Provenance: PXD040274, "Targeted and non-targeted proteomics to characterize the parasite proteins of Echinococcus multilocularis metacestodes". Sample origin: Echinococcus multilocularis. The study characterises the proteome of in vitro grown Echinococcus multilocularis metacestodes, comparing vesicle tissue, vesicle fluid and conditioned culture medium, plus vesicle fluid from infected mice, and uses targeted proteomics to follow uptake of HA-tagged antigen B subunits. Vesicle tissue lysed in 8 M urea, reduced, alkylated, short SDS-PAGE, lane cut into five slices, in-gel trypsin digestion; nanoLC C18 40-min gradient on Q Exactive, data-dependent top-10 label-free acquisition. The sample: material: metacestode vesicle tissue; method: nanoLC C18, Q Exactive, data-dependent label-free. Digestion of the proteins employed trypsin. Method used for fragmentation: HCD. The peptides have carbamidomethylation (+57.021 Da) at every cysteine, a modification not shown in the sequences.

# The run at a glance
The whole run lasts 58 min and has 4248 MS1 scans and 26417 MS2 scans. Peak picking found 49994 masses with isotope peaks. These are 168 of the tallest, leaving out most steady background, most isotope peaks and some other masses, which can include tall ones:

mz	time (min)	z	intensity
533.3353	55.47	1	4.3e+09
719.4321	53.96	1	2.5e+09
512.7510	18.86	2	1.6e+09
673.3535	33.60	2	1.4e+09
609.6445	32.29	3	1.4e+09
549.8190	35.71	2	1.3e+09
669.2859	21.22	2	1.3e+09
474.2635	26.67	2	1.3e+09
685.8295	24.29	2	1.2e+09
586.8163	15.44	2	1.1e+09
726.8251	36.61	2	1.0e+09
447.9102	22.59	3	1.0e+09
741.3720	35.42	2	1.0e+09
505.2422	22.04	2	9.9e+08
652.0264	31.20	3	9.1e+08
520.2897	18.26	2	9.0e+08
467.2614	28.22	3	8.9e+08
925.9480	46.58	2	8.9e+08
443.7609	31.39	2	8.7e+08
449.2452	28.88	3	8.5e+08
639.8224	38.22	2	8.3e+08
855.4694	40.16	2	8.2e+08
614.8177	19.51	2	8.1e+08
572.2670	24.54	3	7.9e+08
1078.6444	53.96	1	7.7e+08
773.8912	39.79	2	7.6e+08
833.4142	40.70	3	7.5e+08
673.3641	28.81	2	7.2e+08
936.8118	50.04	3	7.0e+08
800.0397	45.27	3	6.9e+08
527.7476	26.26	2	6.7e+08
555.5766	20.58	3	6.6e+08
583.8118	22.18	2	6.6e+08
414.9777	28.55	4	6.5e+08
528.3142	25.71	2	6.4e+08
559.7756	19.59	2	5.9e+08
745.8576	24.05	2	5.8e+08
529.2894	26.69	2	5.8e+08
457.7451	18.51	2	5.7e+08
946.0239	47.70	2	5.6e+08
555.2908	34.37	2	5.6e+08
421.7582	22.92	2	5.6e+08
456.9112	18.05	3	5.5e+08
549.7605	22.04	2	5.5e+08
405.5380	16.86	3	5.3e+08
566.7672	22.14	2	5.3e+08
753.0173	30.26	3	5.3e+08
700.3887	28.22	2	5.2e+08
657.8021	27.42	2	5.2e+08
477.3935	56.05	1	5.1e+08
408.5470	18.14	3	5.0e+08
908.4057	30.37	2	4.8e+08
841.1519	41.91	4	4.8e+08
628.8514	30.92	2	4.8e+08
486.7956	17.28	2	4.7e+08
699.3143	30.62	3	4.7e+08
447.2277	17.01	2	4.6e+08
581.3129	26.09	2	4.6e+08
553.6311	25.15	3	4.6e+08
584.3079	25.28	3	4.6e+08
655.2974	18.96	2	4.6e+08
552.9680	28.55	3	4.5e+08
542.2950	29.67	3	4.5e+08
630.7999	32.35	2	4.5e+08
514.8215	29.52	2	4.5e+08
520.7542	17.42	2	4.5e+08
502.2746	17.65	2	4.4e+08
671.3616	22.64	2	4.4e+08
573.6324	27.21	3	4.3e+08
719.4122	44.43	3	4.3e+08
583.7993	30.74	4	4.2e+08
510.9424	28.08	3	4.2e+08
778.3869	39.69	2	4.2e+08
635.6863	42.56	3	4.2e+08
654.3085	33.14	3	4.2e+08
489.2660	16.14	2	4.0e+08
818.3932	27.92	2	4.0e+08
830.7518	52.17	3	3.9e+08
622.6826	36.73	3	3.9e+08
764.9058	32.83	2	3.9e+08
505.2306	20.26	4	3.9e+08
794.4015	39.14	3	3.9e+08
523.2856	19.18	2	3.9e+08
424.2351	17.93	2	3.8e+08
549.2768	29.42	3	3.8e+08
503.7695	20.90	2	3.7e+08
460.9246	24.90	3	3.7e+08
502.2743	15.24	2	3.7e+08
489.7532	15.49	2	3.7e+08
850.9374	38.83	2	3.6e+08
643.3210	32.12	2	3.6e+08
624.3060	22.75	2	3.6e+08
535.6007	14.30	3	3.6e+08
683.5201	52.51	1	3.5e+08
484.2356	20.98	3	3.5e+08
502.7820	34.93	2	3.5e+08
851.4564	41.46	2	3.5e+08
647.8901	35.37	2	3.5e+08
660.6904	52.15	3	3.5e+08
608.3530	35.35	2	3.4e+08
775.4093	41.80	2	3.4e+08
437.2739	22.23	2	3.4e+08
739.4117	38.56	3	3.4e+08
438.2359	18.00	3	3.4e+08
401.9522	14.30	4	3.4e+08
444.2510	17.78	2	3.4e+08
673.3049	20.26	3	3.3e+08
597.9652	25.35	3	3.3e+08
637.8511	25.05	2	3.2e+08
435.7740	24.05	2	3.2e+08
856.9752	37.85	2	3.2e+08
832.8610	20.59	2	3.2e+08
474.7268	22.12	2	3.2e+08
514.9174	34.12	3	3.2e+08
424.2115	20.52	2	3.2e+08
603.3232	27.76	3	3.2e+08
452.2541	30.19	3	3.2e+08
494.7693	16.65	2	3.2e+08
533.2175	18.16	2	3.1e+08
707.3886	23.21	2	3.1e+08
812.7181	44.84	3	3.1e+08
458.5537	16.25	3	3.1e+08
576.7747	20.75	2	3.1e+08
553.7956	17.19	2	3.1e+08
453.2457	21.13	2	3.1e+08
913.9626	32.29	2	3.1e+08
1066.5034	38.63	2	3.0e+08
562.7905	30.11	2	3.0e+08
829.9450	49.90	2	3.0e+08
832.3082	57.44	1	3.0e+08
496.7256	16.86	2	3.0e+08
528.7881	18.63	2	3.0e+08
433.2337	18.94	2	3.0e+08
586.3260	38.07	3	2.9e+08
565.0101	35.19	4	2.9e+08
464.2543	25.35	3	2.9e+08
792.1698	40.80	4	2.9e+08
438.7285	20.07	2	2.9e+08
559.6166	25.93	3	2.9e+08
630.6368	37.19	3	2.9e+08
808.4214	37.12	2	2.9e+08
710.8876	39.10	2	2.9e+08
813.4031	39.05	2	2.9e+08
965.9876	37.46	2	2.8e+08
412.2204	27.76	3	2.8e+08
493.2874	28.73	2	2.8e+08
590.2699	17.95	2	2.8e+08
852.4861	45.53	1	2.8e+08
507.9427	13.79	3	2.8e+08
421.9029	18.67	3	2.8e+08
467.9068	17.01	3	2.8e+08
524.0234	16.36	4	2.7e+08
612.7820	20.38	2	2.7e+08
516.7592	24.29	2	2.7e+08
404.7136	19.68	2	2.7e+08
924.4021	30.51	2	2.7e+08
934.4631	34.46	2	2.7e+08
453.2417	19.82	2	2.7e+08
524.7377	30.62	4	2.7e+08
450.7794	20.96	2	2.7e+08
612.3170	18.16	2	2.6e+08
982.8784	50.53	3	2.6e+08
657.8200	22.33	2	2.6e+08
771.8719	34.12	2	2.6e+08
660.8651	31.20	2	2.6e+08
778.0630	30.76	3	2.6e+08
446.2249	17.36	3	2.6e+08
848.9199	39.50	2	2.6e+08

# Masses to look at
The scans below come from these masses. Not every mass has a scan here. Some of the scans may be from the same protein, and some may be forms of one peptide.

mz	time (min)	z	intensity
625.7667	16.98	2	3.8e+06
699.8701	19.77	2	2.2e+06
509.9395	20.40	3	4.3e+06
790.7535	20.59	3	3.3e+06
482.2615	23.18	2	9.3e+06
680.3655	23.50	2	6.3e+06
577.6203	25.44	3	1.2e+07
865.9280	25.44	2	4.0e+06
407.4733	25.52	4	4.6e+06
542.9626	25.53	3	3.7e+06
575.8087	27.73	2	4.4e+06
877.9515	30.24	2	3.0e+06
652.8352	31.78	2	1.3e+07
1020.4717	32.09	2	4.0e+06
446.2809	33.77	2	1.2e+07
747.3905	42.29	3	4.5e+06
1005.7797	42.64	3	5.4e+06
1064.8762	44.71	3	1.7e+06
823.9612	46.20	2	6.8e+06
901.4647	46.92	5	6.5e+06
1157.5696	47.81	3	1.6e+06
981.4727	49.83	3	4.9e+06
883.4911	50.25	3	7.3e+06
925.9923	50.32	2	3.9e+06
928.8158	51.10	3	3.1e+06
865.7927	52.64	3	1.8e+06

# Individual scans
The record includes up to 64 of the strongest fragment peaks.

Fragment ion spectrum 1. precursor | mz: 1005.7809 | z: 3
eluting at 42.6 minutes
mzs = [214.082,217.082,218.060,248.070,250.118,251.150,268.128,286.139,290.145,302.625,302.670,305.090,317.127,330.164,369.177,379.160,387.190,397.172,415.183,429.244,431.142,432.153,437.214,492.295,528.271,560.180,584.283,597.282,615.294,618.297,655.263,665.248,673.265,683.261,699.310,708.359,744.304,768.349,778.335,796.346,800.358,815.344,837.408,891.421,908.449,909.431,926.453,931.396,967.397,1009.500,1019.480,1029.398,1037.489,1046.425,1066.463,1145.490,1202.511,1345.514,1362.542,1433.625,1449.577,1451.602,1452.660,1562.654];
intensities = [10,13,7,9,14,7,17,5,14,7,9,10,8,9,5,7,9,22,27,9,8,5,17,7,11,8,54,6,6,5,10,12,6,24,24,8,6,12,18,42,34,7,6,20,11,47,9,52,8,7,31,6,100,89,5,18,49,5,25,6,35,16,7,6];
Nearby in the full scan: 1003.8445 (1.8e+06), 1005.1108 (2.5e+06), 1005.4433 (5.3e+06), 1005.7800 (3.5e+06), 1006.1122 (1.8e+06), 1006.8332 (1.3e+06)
Leading candidate: EAESEHLLQPTSELSCGVDMTDFFDR picked at isotope +2
Conf.: 99%
Source protein: DnaJ subfamily C 1 (EmuJ_000683700, A0A068YAK1)
Fragment ions: 290.145: y2, 437.214: y3, 584.283: y4, 699.310: y5, 800.358: y6, 931.396: y7, 1046.425: y8, 1145.490: y9, 1202.511: y10, 1362.542: y11, 1449.577: y12, 1562.654: y13, 683.261: b6, 796.346: b7, 909.431: b8, 1037.489: b9, 618.297: b11++, 1029.398: y8-NH3, 1345.514: y11-NH3, 673.265: y11-NH3++, 1433.625: y25-H2O++, 665.248: b6-H2O, 778.335: b7-H2O, 891.421: b8-H2O, 1019.480: b9-H2O, 655.263: a6, 768.349: a7, 1009.500: a9, 217.082: ES internal, 218.060: CG internal, 248.070: SC internal, 251.150: HL internal, 268.128: PTS-H2O internal, 286.139: PTS internal, 305.090: SCG internal, 317.127: CGV internal, 330.164: SEL internal, 415.183: PTSE internal, 432.153: CGVD internal, 492.295: HLLQ internal, 615.294: PTSELS internal

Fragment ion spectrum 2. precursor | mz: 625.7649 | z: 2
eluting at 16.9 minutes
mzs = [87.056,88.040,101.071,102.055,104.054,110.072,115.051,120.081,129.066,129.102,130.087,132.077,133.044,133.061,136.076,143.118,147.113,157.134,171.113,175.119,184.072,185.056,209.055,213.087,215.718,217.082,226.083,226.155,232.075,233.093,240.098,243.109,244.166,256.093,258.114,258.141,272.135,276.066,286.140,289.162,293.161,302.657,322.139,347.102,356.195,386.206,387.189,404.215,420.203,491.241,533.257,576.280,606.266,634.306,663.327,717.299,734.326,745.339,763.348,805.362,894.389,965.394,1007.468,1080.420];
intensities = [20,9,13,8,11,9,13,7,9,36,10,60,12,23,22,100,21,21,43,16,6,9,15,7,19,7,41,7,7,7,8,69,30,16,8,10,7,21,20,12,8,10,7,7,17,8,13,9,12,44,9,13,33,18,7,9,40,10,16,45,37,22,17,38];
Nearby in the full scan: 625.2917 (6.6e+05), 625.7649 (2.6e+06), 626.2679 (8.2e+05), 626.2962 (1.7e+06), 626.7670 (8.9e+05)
Leading candidate: AVDCAQDAMNR
Conf.: 99%
Source protein: Dynein light chain (EmuJ_000940800, A0A068YEI5)
Fragment ions: 175.119: y1, 289.162: y2, 420.203: y3, 491.241: y4, 606.266: y5, 734.326: y6, 805.362: y7, 965.394: y8, 1080.420: y9, 171.113: b2, 286.140: b3, 272.135: y2-NH3, 717.299: y6-NH3, 143.118: a2, 347.102: DCA internal, 87.056: imm. N, 88.040: imm. D, 101.071: imm. Q, 104.054: imm. M, 133.044: imm. C(cam)
Another precursor seems to contribute: NQIMETEQEK (2+), giving 147.113: y1, 243.109: b2, 356.195: b3, 404.215: y3, 533.257: y4, 634.306: y5, 763.348: y6, 894.389: y7, 1007.468: y8

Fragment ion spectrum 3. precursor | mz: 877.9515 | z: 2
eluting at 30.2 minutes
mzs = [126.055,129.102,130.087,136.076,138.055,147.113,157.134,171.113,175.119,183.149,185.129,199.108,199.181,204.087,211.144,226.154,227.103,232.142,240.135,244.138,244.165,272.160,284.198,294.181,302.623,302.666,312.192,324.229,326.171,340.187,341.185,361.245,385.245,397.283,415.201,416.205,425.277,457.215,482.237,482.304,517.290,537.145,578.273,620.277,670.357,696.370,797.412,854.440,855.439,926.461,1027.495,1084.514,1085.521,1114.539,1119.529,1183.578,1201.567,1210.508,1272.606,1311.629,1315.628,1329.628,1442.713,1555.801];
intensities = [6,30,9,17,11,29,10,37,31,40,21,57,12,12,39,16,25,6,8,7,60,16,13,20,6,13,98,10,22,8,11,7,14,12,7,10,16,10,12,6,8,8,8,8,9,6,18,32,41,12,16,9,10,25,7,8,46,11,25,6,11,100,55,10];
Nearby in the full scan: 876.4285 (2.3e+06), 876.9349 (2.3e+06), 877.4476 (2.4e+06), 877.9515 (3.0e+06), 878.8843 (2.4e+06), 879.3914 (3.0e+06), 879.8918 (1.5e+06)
Leading candidate: TPIIGASSTETTLSYGR picked at isotope +1
Conf.: 99%
Source protein: DnaJ subfamily C 1 (EmuJ_000683700, A0A068YAK1)
Fragment ions: 175.119: y1, 232.142: y2, 482.237: y4, 696.370: y6, 797.412: y7, 926.461: y8, 1027.495: y9, 1114.539: y10, 1201.567: y11, 1272.606: y12, 1329.628: y13, 1442.713: y14, 1555.801: y15, 199.108: b2, 312.192: b3, 425.277: b4, 482.304: b5, 1311.629: y13-H2O, 294.181: b3-H2O, 171.113: a2, 284.198: a3, 397.283: a4, 183.149: PI-CO internal, 211.144: PI internal, 324.229: PII internal, 136.076: imm. Y

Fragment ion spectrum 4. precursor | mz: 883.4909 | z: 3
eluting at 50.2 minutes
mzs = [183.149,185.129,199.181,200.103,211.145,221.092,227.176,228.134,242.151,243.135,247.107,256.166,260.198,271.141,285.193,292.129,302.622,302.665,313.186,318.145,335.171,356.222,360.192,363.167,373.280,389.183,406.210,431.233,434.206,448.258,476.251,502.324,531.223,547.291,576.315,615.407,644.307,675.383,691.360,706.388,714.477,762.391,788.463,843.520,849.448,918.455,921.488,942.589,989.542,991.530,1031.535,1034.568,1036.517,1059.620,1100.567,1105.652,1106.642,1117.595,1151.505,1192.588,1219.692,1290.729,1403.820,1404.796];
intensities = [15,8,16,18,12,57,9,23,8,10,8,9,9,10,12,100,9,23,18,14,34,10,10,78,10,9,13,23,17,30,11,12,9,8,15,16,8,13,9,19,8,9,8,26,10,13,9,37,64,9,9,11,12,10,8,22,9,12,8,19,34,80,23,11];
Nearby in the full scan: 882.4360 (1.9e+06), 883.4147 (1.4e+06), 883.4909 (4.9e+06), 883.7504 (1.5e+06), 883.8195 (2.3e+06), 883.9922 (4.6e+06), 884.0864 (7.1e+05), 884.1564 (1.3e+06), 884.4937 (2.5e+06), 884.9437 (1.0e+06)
Leading candidate: LPLAEPWDNVGLLIQPSVPTFVSR
Conf.: 90%
Source protein: NIF3-like protein 1 (EmuJ_001028000, A0A068YJW5)
Fragment ions: 706.388: y6, 989.542: y9, 1117.595: y10, 211.145: b2, 1036.517: b9, 1192.588: b11, 1100.567: y10-NH3, 183.149: a2

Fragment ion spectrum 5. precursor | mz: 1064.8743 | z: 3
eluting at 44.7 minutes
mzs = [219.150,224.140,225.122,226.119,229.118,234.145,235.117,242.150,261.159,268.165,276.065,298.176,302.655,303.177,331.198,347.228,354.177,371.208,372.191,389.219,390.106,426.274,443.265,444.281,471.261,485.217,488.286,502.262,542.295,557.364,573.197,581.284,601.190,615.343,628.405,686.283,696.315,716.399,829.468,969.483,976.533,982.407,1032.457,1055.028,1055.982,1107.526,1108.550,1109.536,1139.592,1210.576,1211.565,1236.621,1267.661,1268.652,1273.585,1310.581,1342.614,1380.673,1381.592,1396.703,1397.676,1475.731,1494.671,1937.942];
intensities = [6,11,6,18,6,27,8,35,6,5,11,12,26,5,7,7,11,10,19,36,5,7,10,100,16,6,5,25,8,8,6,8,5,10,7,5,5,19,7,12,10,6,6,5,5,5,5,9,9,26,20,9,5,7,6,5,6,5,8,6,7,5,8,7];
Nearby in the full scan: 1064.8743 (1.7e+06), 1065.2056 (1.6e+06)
Leading candidate: QLFVAYTFNGLPHEVCTEESAGLAIPLSK picked at isotope +1
Conf.: 80%
Runners-up: QLFVAYTFN[Deamidated]GLPHEVCTEESAGLAIPLSK (confidence 10%)
Source protein: DnaJ subfamily C 1 (EmuJ_000683700, A0A068YAK1)
Fragment ions (best match): 234.145: y2, 347.228: y3, 444.281: y4, 557.364: y5, 628.405: y6, 1475.731: y14, 969.483: y18++, 242.150: b2, 389.219: b3, 488.286: b4, 426.274: y4-H2O, 224.140: b2-H2O, 225.122: b2-NH3, 371.208: b3-H2O, 372.191: b3-NH3, 471.261: b4-NH3, 542.295: b5-NH3, 229.118: EV internal, 235.117: PH internal, 261.159: LF internal, 268.165: GLP internal, 298.176: PLS internal

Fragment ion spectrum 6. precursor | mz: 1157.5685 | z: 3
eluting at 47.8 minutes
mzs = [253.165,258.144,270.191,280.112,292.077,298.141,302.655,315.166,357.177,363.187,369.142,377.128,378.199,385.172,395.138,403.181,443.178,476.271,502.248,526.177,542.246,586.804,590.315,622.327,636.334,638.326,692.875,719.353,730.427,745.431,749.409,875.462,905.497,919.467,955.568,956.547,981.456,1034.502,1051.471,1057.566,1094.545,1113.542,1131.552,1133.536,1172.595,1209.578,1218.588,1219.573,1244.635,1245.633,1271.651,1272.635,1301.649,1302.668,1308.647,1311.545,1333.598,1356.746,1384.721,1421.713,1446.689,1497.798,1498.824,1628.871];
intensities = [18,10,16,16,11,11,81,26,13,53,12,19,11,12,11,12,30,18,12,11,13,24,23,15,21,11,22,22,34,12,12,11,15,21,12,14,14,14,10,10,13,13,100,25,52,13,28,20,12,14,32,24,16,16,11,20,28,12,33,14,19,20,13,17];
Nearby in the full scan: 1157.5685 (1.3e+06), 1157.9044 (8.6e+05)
Leading candidate: LRPLSYPETDVILMCFSIDSPDSLENISEK picked at isotope +2
Conf.: 99%
Source protein: Transforming protein RhoA (EmuJ_000246600, A0A087W227)
Fragment ions: 363.187: y3, 476.271: y4, 590.315: y5, 719.353: y6, 919.467: y8, 1034.502: y9, 1131.552: y10, 1218.588: y11, 1333.598: y12, 1446.689: y13, 270.191: b2, 730.427: b6, 1057.566: b9, 1172.595: b10, 586.804: b10++, 1271.651: b11, 636.334: b11++, 1384.721: b12, 692.875: b12++, 749.409: b13++, 1628.871: b14, 258.144: y2-H2O, 1113.542: y10-H2O, 253.165: b2-NH3, 1209.578: b21-NH3++, 1356.746: a12, 292.077: MC internal, 315.166: NIS internal, 357.177: LEN internal, 377.128: CFS-H2O internal, 395.138: CFS internal, 403.181: SIDS internal, 443.178: PETD internal, 526.177: MCFS internal, 542.246: PETDV internal

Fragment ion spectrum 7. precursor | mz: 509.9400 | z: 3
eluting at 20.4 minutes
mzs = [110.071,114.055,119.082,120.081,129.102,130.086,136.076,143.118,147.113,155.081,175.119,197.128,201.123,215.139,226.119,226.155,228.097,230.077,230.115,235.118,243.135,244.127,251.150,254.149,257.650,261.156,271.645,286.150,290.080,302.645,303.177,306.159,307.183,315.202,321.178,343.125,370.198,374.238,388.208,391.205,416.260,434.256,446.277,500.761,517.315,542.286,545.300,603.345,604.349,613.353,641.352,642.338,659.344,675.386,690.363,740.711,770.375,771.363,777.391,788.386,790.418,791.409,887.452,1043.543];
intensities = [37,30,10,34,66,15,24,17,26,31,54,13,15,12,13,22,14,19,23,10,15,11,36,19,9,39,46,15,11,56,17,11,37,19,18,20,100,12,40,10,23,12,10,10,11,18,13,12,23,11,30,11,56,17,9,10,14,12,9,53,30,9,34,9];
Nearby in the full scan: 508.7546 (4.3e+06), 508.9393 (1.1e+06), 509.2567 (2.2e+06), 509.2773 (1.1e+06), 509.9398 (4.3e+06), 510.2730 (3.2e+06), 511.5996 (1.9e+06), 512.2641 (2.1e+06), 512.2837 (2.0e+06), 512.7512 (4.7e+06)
Leading candidate: HLHPGVVENELQR
Conf.: 99%
Source protein: SLIT and NTRK protein 5 (EmuJ_000485000, A0A068Y5M8)
Fragment ions: 175.119: y1, 303.177: y2, 416.260: y3, 545.300: y4, 659.344: y5, 788.386: y6, 887.452: y7, 1043.543: y9, 251.150: b2, 388.208: b3, 243.135: b4++, 542.286: b5, 271.645: b5++, 641.352: b6, 321.178: b6++, 286.150: y2-NH3, 770.375: y6-H2O, 771.363: y6-NH3, 370.198: b3-H2O, 613.353: a6, 155.081: PG internal, 235.118: HP internal, 254.149: PGV internal, 391.205: HPGV internal, 110.071: imm. H

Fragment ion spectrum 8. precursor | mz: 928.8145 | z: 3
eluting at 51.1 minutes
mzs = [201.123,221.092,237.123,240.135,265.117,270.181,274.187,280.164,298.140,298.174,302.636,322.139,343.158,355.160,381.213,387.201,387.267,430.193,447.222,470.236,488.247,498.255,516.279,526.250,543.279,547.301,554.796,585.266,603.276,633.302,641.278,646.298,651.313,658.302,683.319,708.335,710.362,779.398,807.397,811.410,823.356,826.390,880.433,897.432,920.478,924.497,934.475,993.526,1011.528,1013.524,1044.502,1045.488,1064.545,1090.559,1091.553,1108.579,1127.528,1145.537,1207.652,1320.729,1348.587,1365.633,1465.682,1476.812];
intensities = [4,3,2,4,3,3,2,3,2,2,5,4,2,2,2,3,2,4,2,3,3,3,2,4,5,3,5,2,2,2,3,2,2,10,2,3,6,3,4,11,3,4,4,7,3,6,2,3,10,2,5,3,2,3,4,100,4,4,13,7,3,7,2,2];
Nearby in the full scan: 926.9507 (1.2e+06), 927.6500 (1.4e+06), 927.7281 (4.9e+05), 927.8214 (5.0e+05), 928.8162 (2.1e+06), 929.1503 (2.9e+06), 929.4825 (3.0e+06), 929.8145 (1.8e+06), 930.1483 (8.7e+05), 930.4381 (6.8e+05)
Leading candidate: LSDNLDPAAFTYGVLVPSLTYCLVR
Conf.: 99%
Source protein: DnaJ subfamily C 1 (EmuJ_000683700, A0A068YAK1)
Fragment ions: 274.187: y2, 387.267: y3, 547.301: y4, 710.362: y5, 811.410: y6, 924.497: y7, 1011.528: y8, 1108.579: y9, 554.796: y9++, 1207.652: y10, 1320.729: y11, 1476.812: y13, 201.123: b2, 430.193: b4, 543.279: b5, 658.302: b6, 826.390: b8, 897.432: b9, 1044.502: b10, 1145.537: b11, 1365.633: b13, 993.526: y8-H2O, 1090.559: y9-H2O, 1091.553: y9-NH3, 298.140: b3-H2O, 526.250: b5-NH3, 641.278: b6-NH3, 1127.528: b11-H2O, 1348.587: b13-NH3, 221.092: YG internal, 237.123: TY-CO internal, 240.135: PAA internal, 265.117: TY internal, 270.181: GVL internal, 280.164: PSL-H2O internal, 298.174: PSL internal, 322.139: TYG internal, 343.158: DNL internal, 355.160: DPAA internal, 387.201: PAAF internal, 488.247: PAAFT internal, 651.313: PAAFTY internal

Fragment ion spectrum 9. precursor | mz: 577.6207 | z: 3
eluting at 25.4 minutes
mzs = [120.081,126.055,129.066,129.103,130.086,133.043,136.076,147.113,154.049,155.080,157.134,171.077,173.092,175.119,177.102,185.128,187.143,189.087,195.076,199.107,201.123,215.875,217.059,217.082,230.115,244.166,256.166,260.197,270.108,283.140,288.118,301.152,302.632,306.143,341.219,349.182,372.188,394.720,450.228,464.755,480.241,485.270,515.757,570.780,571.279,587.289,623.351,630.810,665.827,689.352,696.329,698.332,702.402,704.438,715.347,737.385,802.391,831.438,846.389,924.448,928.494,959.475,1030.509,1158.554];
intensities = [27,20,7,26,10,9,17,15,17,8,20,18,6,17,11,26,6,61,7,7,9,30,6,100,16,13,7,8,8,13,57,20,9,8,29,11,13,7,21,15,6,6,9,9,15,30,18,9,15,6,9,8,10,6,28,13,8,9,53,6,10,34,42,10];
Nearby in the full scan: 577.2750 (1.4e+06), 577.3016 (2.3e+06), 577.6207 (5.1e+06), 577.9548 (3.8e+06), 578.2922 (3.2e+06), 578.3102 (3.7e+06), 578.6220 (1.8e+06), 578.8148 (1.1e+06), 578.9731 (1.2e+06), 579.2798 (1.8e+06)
Leading candidate: SEALATQALMQHTSSR
Conf.: 99%
Source protein: DnaJ subfamily C 1 (EmuJ_000683700, A0A068YAK1)
Fragment ions: 175.119: y1, 349.182: y3, 450.228: y4, 587.289: y5, 715.347: y6, 846.389: y7, 959.475: y8, 480.241: y8++, 1030.509: y9, 515.757: y9++, 1158.554: y10, 665.827: y12++, 217.082: b2, 288.118: b3, 570.780: y10-H2O++, 571.279: y10-NH3++, 270.108: b3-H2O, 189.087: a2, 155.080: AT-H2O internal, 157.134: AL-CO internal, 173.092: AT internal, 185.128: AL internal, 230.115: TQ internal, 256.166: ALA internal, 283.140: ATQ-H2O internal, 301.152: ATQ internal, 372.188: ATQA internal

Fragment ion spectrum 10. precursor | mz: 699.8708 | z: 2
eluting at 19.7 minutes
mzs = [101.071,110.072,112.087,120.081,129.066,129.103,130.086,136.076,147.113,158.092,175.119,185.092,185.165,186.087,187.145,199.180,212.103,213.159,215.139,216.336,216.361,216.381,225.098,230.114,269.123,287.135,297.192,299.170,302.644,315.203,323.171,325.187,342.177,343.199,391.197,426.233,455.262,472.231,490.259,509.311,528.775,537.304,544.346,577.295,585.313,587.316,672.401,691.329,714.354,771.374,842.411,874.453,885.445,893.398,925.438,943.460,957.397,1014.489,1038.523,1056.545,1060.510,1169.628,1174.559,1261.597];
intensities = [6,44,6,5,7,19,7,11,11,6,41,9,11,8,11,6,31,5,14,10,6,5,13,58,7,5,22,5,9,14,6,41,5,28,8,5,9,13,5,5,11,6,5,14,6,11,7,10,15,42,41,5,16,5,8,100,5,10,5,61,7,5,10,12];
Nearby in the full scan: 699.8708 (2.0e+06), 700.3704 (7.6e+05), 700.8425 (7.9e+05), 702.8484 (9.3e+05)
Leading candidate: GATIITAGHSVSER
Conf.: 99%
Source protein: NIF3-like protein 1 (EmuJ_001028000, A0A068YJW5)
Fragment ions: 175.119: y1, 391.197: y3, 490.259: y4, 577.295: y5, 714.354: y6, 771.374: y7, 842.411: y8, 943.460: y9, 472.231: y9++, 1056.545: y10, 528.775: y10++, 1169.628: y11, 585.313: y11++, 129.066: b2, 230.114: b3, 343.199: b4, 158.092: y1-NH3, 287.135: y2-NH3, 212.103: b3-H2O, 325.187: b4-H2O, 101.071: a2, 315.203: a4, 187.145: TI-CO internal, 215.139: TI internal, 225.098: HS internal, 110.072: imm. H, 112.087: imm. R-NH3

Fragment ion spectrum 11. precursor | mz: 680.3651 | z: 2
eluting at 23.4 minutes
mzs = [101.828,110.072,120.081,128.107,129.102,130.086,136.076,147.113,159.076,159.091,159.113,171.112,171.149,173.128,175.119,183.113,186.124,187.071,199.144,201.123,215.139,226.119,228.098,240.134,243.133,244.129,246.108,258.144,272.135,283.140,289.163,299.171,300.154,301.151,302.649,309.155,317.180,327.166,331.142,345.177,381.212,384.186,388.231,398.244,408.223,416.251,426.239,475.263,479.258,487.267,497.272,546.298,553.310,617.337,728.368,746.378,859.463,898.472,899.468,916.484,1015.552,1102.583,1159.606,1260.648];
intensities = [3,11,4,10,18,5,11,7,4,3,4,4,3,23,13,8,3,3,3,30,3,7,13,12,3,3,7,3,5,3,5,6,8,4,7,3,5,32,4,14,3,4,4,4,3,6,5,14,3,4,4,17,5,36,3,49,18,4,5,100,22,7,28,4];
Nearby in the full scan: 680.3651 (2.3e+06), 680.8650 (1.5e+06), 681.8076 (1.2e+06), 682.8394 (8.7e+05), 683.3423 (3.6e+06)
Leading candidate: VTGSVGLEAASVNR
Conf.: 99%
Source protein: DnaJ subfamily C 1 (EmuJ_000683700, A0A068YAK1)
Fragment ions: 175.119: y1, 289.163: y2, 388.231: y3, 475.263: y4, 546.298: y5, 617.337: y6, 746.378: y7, 859.463: y8, 916.484: y9, 1015.552: y10, 1102.583: y11, 1159.606: y12, 1260.648: y13, 201.123: b2, 258.144: b3, 345.177: b4, 272.135: y2-NH3, 728.368: y7-H2O, 898.472: y9-H2O, 183.113: b2-H2O, 240.134: b3-H2O, 327.166: b4-H2O, 426.239: b5-H2O, 173.128: a2, 317.180: a4, 159.076: TG internal, 171.112: GL internal, 215.139: LE-CO internal, 226.119: GSV-H2O internal, 228.098: TGS-H2O internal, 243.133: LE internal, 244.129: GSV internal, 246.108: TGS internal, 283.140: SVN-H2O internal, 300.154: GLE internal, 301.151: SVN internal

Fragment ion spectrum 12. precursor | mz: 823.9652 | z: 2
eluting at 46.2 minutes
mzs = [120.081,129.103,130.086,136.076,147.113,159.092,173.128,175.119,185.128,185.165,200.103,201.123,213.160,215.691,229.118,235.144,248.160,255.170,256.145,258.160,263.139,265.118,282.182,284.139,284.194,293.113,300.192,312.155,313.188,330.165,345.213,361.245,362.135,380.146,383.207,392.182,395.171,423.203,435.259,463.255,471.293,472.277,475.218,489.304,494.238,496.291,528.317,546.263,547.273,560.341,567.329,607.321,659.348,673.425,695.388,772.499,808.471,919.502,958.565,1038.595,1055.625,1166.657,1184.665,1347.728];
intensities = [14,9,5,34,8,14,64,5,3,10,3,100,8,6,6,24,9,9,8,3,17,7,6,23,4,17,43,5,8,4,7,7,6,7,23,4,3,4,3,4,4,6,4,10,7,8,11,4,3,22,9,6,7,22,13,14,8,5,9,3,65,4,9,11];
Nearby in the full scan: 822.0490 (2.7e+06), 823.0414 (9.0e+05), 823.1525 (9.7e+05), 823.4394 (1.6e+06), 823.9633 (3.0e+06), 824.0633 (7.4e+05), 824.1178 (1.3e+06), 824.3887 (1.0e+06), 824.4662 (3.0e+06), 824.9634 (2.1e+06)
Leading candidate: SLVYEPWVLAQLTK
Conf.: 99%
Source protein: DnaJ subfamily C 1 (EmuJ_000683700, A0A068YAK1)
Fragment ions: 147.113: y1, 248.160: y2, 361.245: y3, 489.304: y4, 560.341: y5, 673.425: y6, 772.499: y7, 958.565: y8, 1055.625: y9, 528.317: y9++, 1184.665: y10, 1347.728: y11, 201.123: b2, 300.192: b3, 463.255: b4, 129.103: y1-H2O, 130.086: y1-NH3, 471.293: y4-H2O, 472.277: y4-NH3, 1038.595: y9-NH3, 1166.657: y10-H2O, 282.182: b3-H2O, 173.128: a2, 435.259: a4, 185.128: LA internal, 185.165: LV-CO internal, 200.103: AQ internal, 213.160: LV internal, 235.144: VY-CO internal, 256.145: PW-CO internal, 263.139: VY internal, 265.118: YE-CO internal, 284.139: PW internal, 293.113: YE internal, 313.188: LAQ internal, 383.207: PWV internal, 392.182: VYE internal, 496.291: PWVL internal, 567.329: PWVLA internal, 695.388: PWVLAQ internal, 136.076: imm. Y, 159.092: imm. W

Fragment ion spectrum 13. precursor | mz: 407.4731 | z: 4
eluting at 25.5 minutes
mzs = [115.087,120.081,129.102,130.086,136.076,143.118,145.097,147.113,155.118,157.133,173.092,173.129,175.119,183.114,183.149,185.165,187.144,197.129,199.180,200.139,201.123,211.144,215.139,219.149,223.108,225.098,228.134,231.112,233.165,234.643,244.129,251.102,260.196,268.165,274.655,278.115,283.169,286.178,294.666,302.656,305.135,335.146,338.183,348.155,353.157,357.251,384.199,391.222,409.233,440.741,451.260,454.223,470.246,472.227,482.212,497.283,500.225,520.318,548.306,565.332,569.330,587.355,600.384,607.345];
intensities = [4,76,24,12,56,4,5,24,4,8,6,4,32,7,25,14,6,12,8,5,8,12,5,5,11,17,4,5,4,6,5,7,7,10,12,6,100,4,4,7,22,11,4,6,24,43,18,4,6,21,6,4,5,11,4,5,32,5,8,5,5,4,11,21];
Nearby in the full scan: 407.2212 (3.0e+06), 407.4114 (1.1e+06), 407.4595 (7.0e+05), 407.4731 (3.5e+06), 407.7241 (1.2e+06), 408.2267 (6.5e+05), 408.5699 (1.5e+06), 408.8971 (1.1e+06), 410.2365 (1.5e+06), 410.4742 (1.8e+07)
Leading candidate: LTAAYNILSDPHRR
Conf.: 99%
Source protein: DnaJ subfamily C 1 (EmuJ_000683700, A0A068YAK1)
Fragment ions: 175.119: y1, 234.643: y3++, 565.332: y4, 283.169: y4++, 384.199: y6++, 440.741: y7++, 497.283: y8++, 215.139: b2, 286.178: b3, 548.306: y4-NH3, 274.655: y4-NH3++, 197.129: b2-H2O, 268.165: b3-H2O, 187.144: a2, 244.129: TAA internal, 391.222: PHR internal, 136.076: imm. Y

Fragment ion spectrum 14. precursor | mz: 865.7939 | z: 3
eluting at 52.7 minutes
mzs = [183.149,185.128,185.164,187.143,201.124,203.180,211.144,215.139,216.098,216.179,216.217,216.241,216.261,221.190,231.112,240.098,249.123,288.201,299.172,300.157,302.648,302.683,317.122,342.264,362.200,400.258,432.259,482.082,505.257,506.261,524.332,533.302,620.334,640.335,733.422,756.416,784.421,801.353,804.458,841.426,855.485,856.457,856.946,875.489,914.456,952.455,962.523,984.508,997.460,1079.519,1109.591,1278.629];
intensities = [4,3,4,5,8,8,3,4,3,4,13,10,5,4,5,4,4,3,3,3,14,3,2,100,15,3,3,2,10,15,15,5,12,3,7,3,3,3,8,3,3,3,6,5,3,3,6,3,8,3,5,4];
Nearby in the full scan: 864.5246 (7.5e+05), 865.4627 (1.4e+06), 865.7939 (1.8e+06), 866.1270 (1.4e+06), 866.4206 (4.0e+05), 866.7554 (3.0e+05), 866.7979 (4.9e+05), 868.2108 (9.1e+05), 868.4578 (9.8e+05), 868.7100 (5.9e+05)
Leading candidate: no peptide assigned

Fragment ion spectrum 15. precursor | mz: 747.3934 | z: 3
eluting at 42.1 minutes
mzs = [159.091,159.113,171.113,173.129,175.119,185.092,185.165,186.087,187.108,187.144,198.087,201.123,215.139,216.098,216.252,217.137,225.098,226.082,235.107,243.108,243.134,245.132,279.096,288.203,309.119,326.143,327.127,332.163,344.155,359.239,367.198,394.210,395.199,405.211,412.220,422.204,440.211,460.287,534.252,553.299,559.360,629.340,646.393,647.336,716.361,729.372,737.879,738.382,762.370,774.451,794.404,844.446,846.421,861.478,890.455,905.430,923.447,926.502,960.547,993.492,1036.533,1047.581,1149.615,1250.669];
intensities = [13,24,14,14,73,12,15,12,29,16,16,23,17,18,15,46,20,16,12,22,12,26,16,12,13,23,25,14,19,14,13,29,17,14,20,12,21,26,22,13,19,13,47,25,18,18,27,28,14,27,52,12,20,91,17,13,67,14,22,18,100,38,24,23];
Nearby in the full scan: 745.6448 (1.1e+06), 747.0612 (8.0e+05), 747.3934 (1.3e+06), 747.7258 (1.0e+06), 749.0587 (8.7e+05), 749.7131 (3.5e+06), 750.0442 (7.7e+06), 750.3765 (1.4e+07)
Leading candidate: MLSPSLSVYDVSVSQSVTALR picked at isotope +1
Conf.: 99%
Source protein: DnaJ subfamily C 1 (EmuJ_000683700, A0A068YAK1)
Fragment ions: 175.119: y1, 288.203: y2, 359.239: y3, 460.287: y4, 559.360: y5, 646.393: y6, 774.451: y7, 861.478: y8, 960.547: y9, 1047.581: y10, 245.132: b2, 332.163: b3, 629.340: b6, 716.361: b7, 844.446: y8-NH3, 217.137: a2, 647.336: PSLSVY internal

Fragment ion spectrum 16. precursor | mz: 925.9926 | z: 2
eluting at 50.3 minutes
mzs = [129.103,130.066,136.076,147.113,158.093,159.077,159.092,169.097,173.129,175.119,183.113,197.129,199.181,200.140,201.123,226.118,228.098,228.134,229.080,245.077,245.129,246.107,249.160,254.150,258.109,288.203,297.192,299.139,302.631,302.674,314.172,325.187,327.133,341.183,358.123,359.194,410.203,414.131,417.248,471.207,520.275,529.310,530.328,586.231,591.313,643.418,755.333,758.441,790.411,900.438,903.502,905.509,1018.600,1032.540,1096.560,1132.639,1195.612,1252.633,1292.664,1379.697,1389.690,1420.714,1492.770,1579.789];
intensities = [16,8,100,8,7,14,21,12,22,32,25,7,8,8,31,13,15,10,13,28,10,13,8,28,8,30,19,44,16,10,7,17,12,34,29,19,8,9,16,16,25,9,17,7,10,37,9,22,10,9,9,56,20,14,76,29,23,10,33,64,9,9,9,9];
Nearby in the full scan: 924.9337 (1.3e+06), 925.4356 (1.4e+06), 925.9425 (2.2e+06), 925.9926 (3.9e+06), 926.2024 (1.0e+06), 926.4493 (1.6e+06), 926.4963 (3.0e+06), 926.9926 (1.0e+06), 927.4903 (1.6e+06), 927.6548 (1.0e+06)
Leading candidate: ISASLSCNIFDLLELR
Conf.: 90%
Source protein: DnaJ subfamily C 1 (EmuJ_000683700, A0A068YAK1)
Fragment ions: 175.119: y1, 288.203: y2, 417.248: y3, 530.328: y4, 643.418: y5, 758.441: y6, 905.509: y7, 1018.600: y8, 1132.639: y9, 1292.664: y10, 1379.697: y11, 1492.770: y12, 1579.789: y13, 790.411: y13++, 201.123: b2, 359.194: b4, 158.093: y1-NH3, 183.113: b2-H2O, 254.150: b3-H2O, 341.183: b4-H2O, 173.129: a2, 159.077: SA internal, 200.140: NI-CO internal, 228.098: SAS-H2O internal, 228.134: NI internal, 246.107: SAS internal

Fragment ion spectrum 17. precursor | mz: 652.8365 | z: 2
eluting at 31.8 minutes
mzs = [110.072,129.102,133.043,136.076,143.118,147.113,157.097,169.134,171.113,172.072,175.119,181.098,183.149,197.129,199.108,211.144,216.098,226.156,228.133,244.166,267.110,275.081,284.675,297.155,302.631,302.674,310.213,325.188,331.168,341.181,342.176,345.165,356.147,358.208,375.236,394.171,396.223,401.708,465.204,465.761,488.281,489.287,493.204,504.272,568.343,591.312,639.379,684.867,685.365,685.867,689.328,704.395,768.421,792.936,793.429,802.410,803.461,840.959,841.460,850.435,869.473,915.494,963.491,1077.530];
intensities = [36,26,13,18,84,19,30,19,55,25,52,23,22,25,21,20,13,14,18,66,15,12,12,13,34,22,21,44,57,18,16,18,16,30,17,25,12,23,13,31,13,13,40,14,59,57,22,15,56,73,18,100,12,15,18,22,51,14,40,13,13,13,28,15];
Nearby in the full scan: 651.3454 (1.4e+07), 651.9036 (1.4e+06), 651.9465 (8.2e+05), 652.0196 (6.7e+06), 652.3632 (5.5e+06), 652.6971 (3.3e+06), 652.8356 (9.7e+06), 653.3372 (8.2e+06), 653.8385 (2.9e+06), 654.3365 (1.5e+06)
Leading candidate: VGANCVLSELSR
Conf.: 99%
Source protein: DnaJ subfamily C 1 (EmuJ_000683700, A0A068YAK1)
Fragment ions: 175.119: y1, 375.236: y3, 504.272: y4, 591.312: y5, 704.395: y6, 803.461: y7, 963.491: y8, 1077.530: y9, 157.097: b2, 228.133: b3, 342.176: b4, 358.208: y3-NH3, 129.102: a2, 133.043: imm. C(cam)
Another precursor seems to contribute: VAPEEHPVLLTEAPLNPK (3+), giving 147.113: y1, 171.113: b2, 244.166: y2, 568.343: y5, 639.379: y6, 768.421: y7, 869.473: y8

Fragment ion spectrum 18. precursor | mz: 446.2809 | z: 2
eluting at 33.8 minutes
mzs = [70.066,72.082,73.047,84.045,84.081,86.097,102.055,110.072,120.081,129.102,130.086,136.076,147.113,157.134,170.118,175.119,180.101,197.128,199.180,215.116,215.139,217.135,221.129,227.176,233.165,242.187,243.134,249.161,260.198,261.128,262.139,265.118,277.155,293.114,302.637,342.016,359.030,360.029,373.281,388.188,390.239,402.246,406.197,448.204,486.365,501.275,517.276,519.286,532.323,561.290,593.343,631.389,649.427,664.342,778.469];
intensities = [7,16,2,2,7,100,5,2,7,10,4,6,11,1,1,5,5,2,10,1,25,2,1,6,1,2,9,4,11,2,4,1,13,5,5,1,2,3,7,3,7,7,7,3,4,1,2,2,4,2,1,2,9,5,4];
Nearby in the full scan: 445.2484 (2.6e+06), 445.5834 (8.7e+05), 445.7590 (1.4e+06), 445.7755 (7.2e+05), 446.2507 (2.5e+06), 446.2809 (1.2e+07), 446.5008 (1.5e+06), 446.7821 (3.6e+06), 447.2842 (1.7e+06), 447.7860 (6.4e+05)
Leading candidate: LEYLLLK
Conf.: 98%
Source protein: DnaJ subfamily C 1 (EmuJ_000683700, A0A068YAK1)
Fragment ions: 147.113: y1, 260.198: y2, 373.281: y3, 486.365: y4, 649.427: y5, 778.469: y6, 243.134: b2, 406.197: b3, 519.286: b4, 129.102: y1-H2O, 130.086: y1-NH3, 242.187: y2-H2O, 388.188: b3-H2O, 501.275: b4-H2O, 215.139: a2, 199.180: LL-CO internal, 227.176: LL internal, 249.161: YL-CO internal, 265.118: EY-CO internal, 277.155: YL internal, 293.114: EY internal, 390.239: YLL internal, 84.045: imm. E-H2O, 84.081: imm. K-NH3, 86.097: imm. L/I, 102.055: imm. E, 136.076: imm. Y

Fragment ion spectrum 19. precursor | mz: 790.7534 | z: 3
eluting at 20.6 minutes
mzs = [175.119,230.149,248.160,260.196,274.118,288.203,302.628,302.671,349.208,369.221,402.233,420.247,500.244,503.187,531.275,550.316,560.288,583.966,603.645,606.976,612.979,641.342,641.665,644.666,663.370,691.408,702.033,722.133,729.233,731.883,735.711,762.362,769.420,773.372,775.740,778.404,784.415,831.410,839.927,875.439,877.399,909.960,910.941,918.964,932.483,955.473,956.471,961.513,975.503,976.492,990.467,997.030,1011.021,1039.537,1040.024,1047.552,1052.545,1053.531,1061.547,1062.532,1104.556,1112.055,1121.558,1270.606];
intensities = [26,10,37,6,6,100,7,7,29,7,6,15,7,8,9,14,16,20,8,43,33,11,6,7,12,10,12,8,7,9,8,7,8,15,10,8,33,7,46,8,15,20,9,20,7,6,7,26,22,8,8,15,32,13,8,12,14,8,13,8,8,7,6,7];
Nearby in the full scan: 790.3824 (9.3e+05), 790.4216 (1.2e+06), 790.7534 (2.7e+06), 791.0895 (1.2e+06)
Leading candidate: RQPIVVMELMQHGDLATYLR
Conf.: 20%
Runners-up: GATVKNTNWVFGAVVYTGKETK (confidence 10%)
Source protein: receptor protein-tyrosine kinase (EmuJ_000981300, A0A068YFK5), if the peptide is right
Fragment ions (best match): 175.119: y1, 288.203: y2, 248.160: b4++, 663.370: b11++, 731.883: b12++, 909.960: b16++

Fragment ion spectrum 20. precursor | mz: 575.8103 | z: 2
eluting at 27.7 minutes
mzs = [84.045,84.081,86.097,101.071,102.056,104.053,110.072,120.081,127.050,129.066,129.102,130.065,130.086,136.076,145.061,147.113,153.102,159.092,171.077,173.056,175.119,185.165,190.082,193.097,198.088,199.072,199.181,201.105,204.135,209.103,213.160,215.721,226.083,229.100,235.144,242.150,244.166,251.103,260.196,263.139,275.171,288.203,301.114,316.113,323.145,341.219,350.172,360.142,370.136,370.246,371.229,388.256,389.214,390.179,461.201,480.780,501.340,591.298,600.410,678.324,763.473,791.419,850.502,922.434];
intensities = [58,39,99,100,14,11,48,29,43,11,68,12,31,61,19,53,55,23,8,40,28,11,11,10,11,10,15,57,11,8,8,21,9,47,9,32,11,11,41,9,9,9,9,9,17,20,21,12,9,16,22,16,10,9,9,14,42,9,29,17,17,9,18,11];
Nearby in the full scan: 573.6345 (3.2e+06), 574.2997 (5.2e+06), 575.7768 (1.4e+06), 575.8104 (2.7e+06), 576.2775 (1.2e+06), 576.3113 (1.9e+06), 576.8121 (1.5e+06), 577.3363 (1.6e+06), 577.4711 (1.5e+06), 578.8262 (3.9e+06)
Leading candidate: GDQSYVLQIK
Conf.: 99%
Source protein: DnaJ subfamily C 1 (EmuJ_000683700, A0A068YAK1)
Fragment ions: 147.113: y1, 260.196: y2, 388.256: y3, 501.340: y4, 600.410: y5, 763.473: y6, 850.502: y7, 173.056: b2, 301.114: b3, 129.102: y1-H2O, 130.086: y1-NH3, 370.246: y3-H2O, 371.229: y3-NH3, 480.780: y8-H2O++, 370.136: b4-H2O, 145.061: a2, 341.219: VLQ internal, 350.172: SYV internal, 84.045: imm. Q-NH3, 84.081: imm. K-NH3, 86.097: imm. L/I, 101.071: imm. Q, 136.076: imm. Y

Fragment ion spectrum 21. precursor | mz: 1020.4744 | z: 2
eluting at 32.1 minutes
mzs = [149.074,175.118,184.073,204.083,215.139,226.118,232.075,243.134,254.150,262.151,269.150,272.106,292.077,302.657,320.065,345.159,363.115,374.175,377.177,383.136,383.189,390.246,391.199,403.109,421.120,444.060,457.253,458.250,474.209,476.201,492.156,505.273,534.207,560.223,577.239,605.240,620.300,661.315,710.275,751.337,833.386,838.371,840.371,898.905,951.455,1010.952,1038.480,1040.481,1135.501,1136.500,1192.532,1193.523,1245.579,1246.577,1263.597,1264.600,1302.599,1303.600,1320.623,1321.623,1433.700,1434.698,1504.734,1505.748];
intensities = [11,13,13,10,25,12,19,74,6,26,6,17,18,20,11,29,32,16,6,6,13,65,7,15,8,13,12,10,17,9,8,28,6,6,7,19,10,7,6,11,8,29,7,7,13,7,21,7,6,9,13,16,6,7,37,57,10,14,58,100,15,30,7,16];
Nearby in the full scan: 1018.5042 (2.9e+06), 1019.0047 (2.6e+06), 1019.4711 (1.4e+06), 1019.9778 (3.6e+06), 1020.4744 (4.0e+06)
Leading candidate: none found

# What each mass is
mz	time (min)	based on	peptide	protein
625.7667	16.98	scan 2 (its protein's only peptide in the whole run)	AVDCAQDAMNR	Dynein light chain (A0A068YEI5) (rests on one peptide)
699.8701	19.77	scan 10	GATIITAGHSVSER	NIF3-like protein 1 (A0A068YJW5)
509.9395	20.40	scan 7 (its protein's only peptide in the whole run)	HLHPGVVENELQR	SLIT and NTRK protein 5 (A0A068Y5M8) (rests on one peptide)
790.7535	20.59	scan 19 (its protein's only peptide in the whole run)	RQPIVVMELMQHGDLATYLR (only a guess)	receptor protein-tyrosine kinase (A0A068YFK5), if the peptide is right (rests on one peptide)
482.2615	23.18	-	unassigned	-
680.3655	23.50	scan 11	VTGSVGLEAASVNR	DnaJ subfamily C 1 (A0A068YAK1)
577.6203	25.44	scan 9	SEALATQALMQHTSSR	DnaJ subfamily C 1 (A0A068YAK1)
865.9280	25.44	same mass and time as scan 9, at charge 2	SEALATQALMQHTSSR	DnaJ subfamily C 1 (A0A068YAK1)
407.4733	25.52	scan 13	LTAAYNILSDPHRR	DnaJ subfamily C 1 (A0A068YAK1)
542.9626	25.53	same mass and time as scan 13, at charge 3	LTAAYNILSDPHRR	DnaJ subfamily C 1 (A0A068YAK1)
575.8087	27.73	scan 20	GDQSYVLQIK	DnaJ subfamily C 1 (A0A068YAK1)
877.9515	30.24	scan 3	TPIIGASSTETTLSYGR picked at isotope +1	DnaJ subfamily C 1 (A0A068YAK1)
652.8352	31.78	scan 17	VGANCVLSELSR	DnaJ subfamily C 1 (A0A068YAK1)
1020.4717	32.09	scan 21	unassigned	-
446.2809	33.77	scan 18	LEYLLLK	DnaJ subfamily C 1 (A0A068YAK1)
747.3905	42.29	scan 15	MLSPSLSVYDVSVSQSVTALR picked at isotope +1	DnaJ subfamily C 1 (A0A068YAK1)
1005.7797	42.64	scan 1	EAESEHLLQPTSELSCGVDMTDFFDR picked at isotope +2	DnaJ subfamily C 1 (A0A068YAK1)
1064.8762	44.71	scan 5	QLFVAYTFNGLPHEVCTEESAGLAIPLSK picked at isotope +1 (uncertain)	DnaJ subfamily C 1 (A0A068YAK1)
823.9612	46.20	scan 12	SLVYEPWVLAQLTK	DnaJ subfamily C 1 (A0A068YAK1)
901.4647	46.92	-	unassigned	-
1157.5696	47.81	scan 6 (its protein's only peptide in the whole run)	LRPLSYPETDVILMCFSIDSPDSLENISEK picked at isotope +2	Transforming protein RhoA (A0A087W227) (rests on one peptide)
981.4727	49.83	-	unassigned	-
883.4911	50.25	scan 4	LPLAEPWDNVGLLIQPSVPTFVSR	NIF3-like protein 1 (A0A068YJW5)
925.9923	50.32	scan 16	ISASLSCNIFDLLELR	DnaJ subfamily C 1 (A0A068YAK1)
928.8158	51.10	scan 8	LSDNLDPAAFTYGVLVPSLTYCLVR	DnaJ subfamily C 1 (A0A068YAK1)
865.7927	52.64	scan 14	unassigned	-

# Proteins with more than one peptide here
- Scans 1, 3, 5, 8, 9, 11, 12, 13, 15, 16, 17, 18 and 20: 13 peptides of DnaJ subfamily C 1 (EmuJ_000683700, A0A068YAK1). These scans cover residues 112-125, 155-161, 166-191, 201-221, 256-272, 291-304, 425-452, 474-522, 540-555 and 643-671 of its 680 residues.
- Scans 4 and 10: 2 peptides of NIF3-like protein 1 (EmuJ_001028000, A0A068YJW5). These scans cover residues 16-39 and 280-293 of its 352 residues.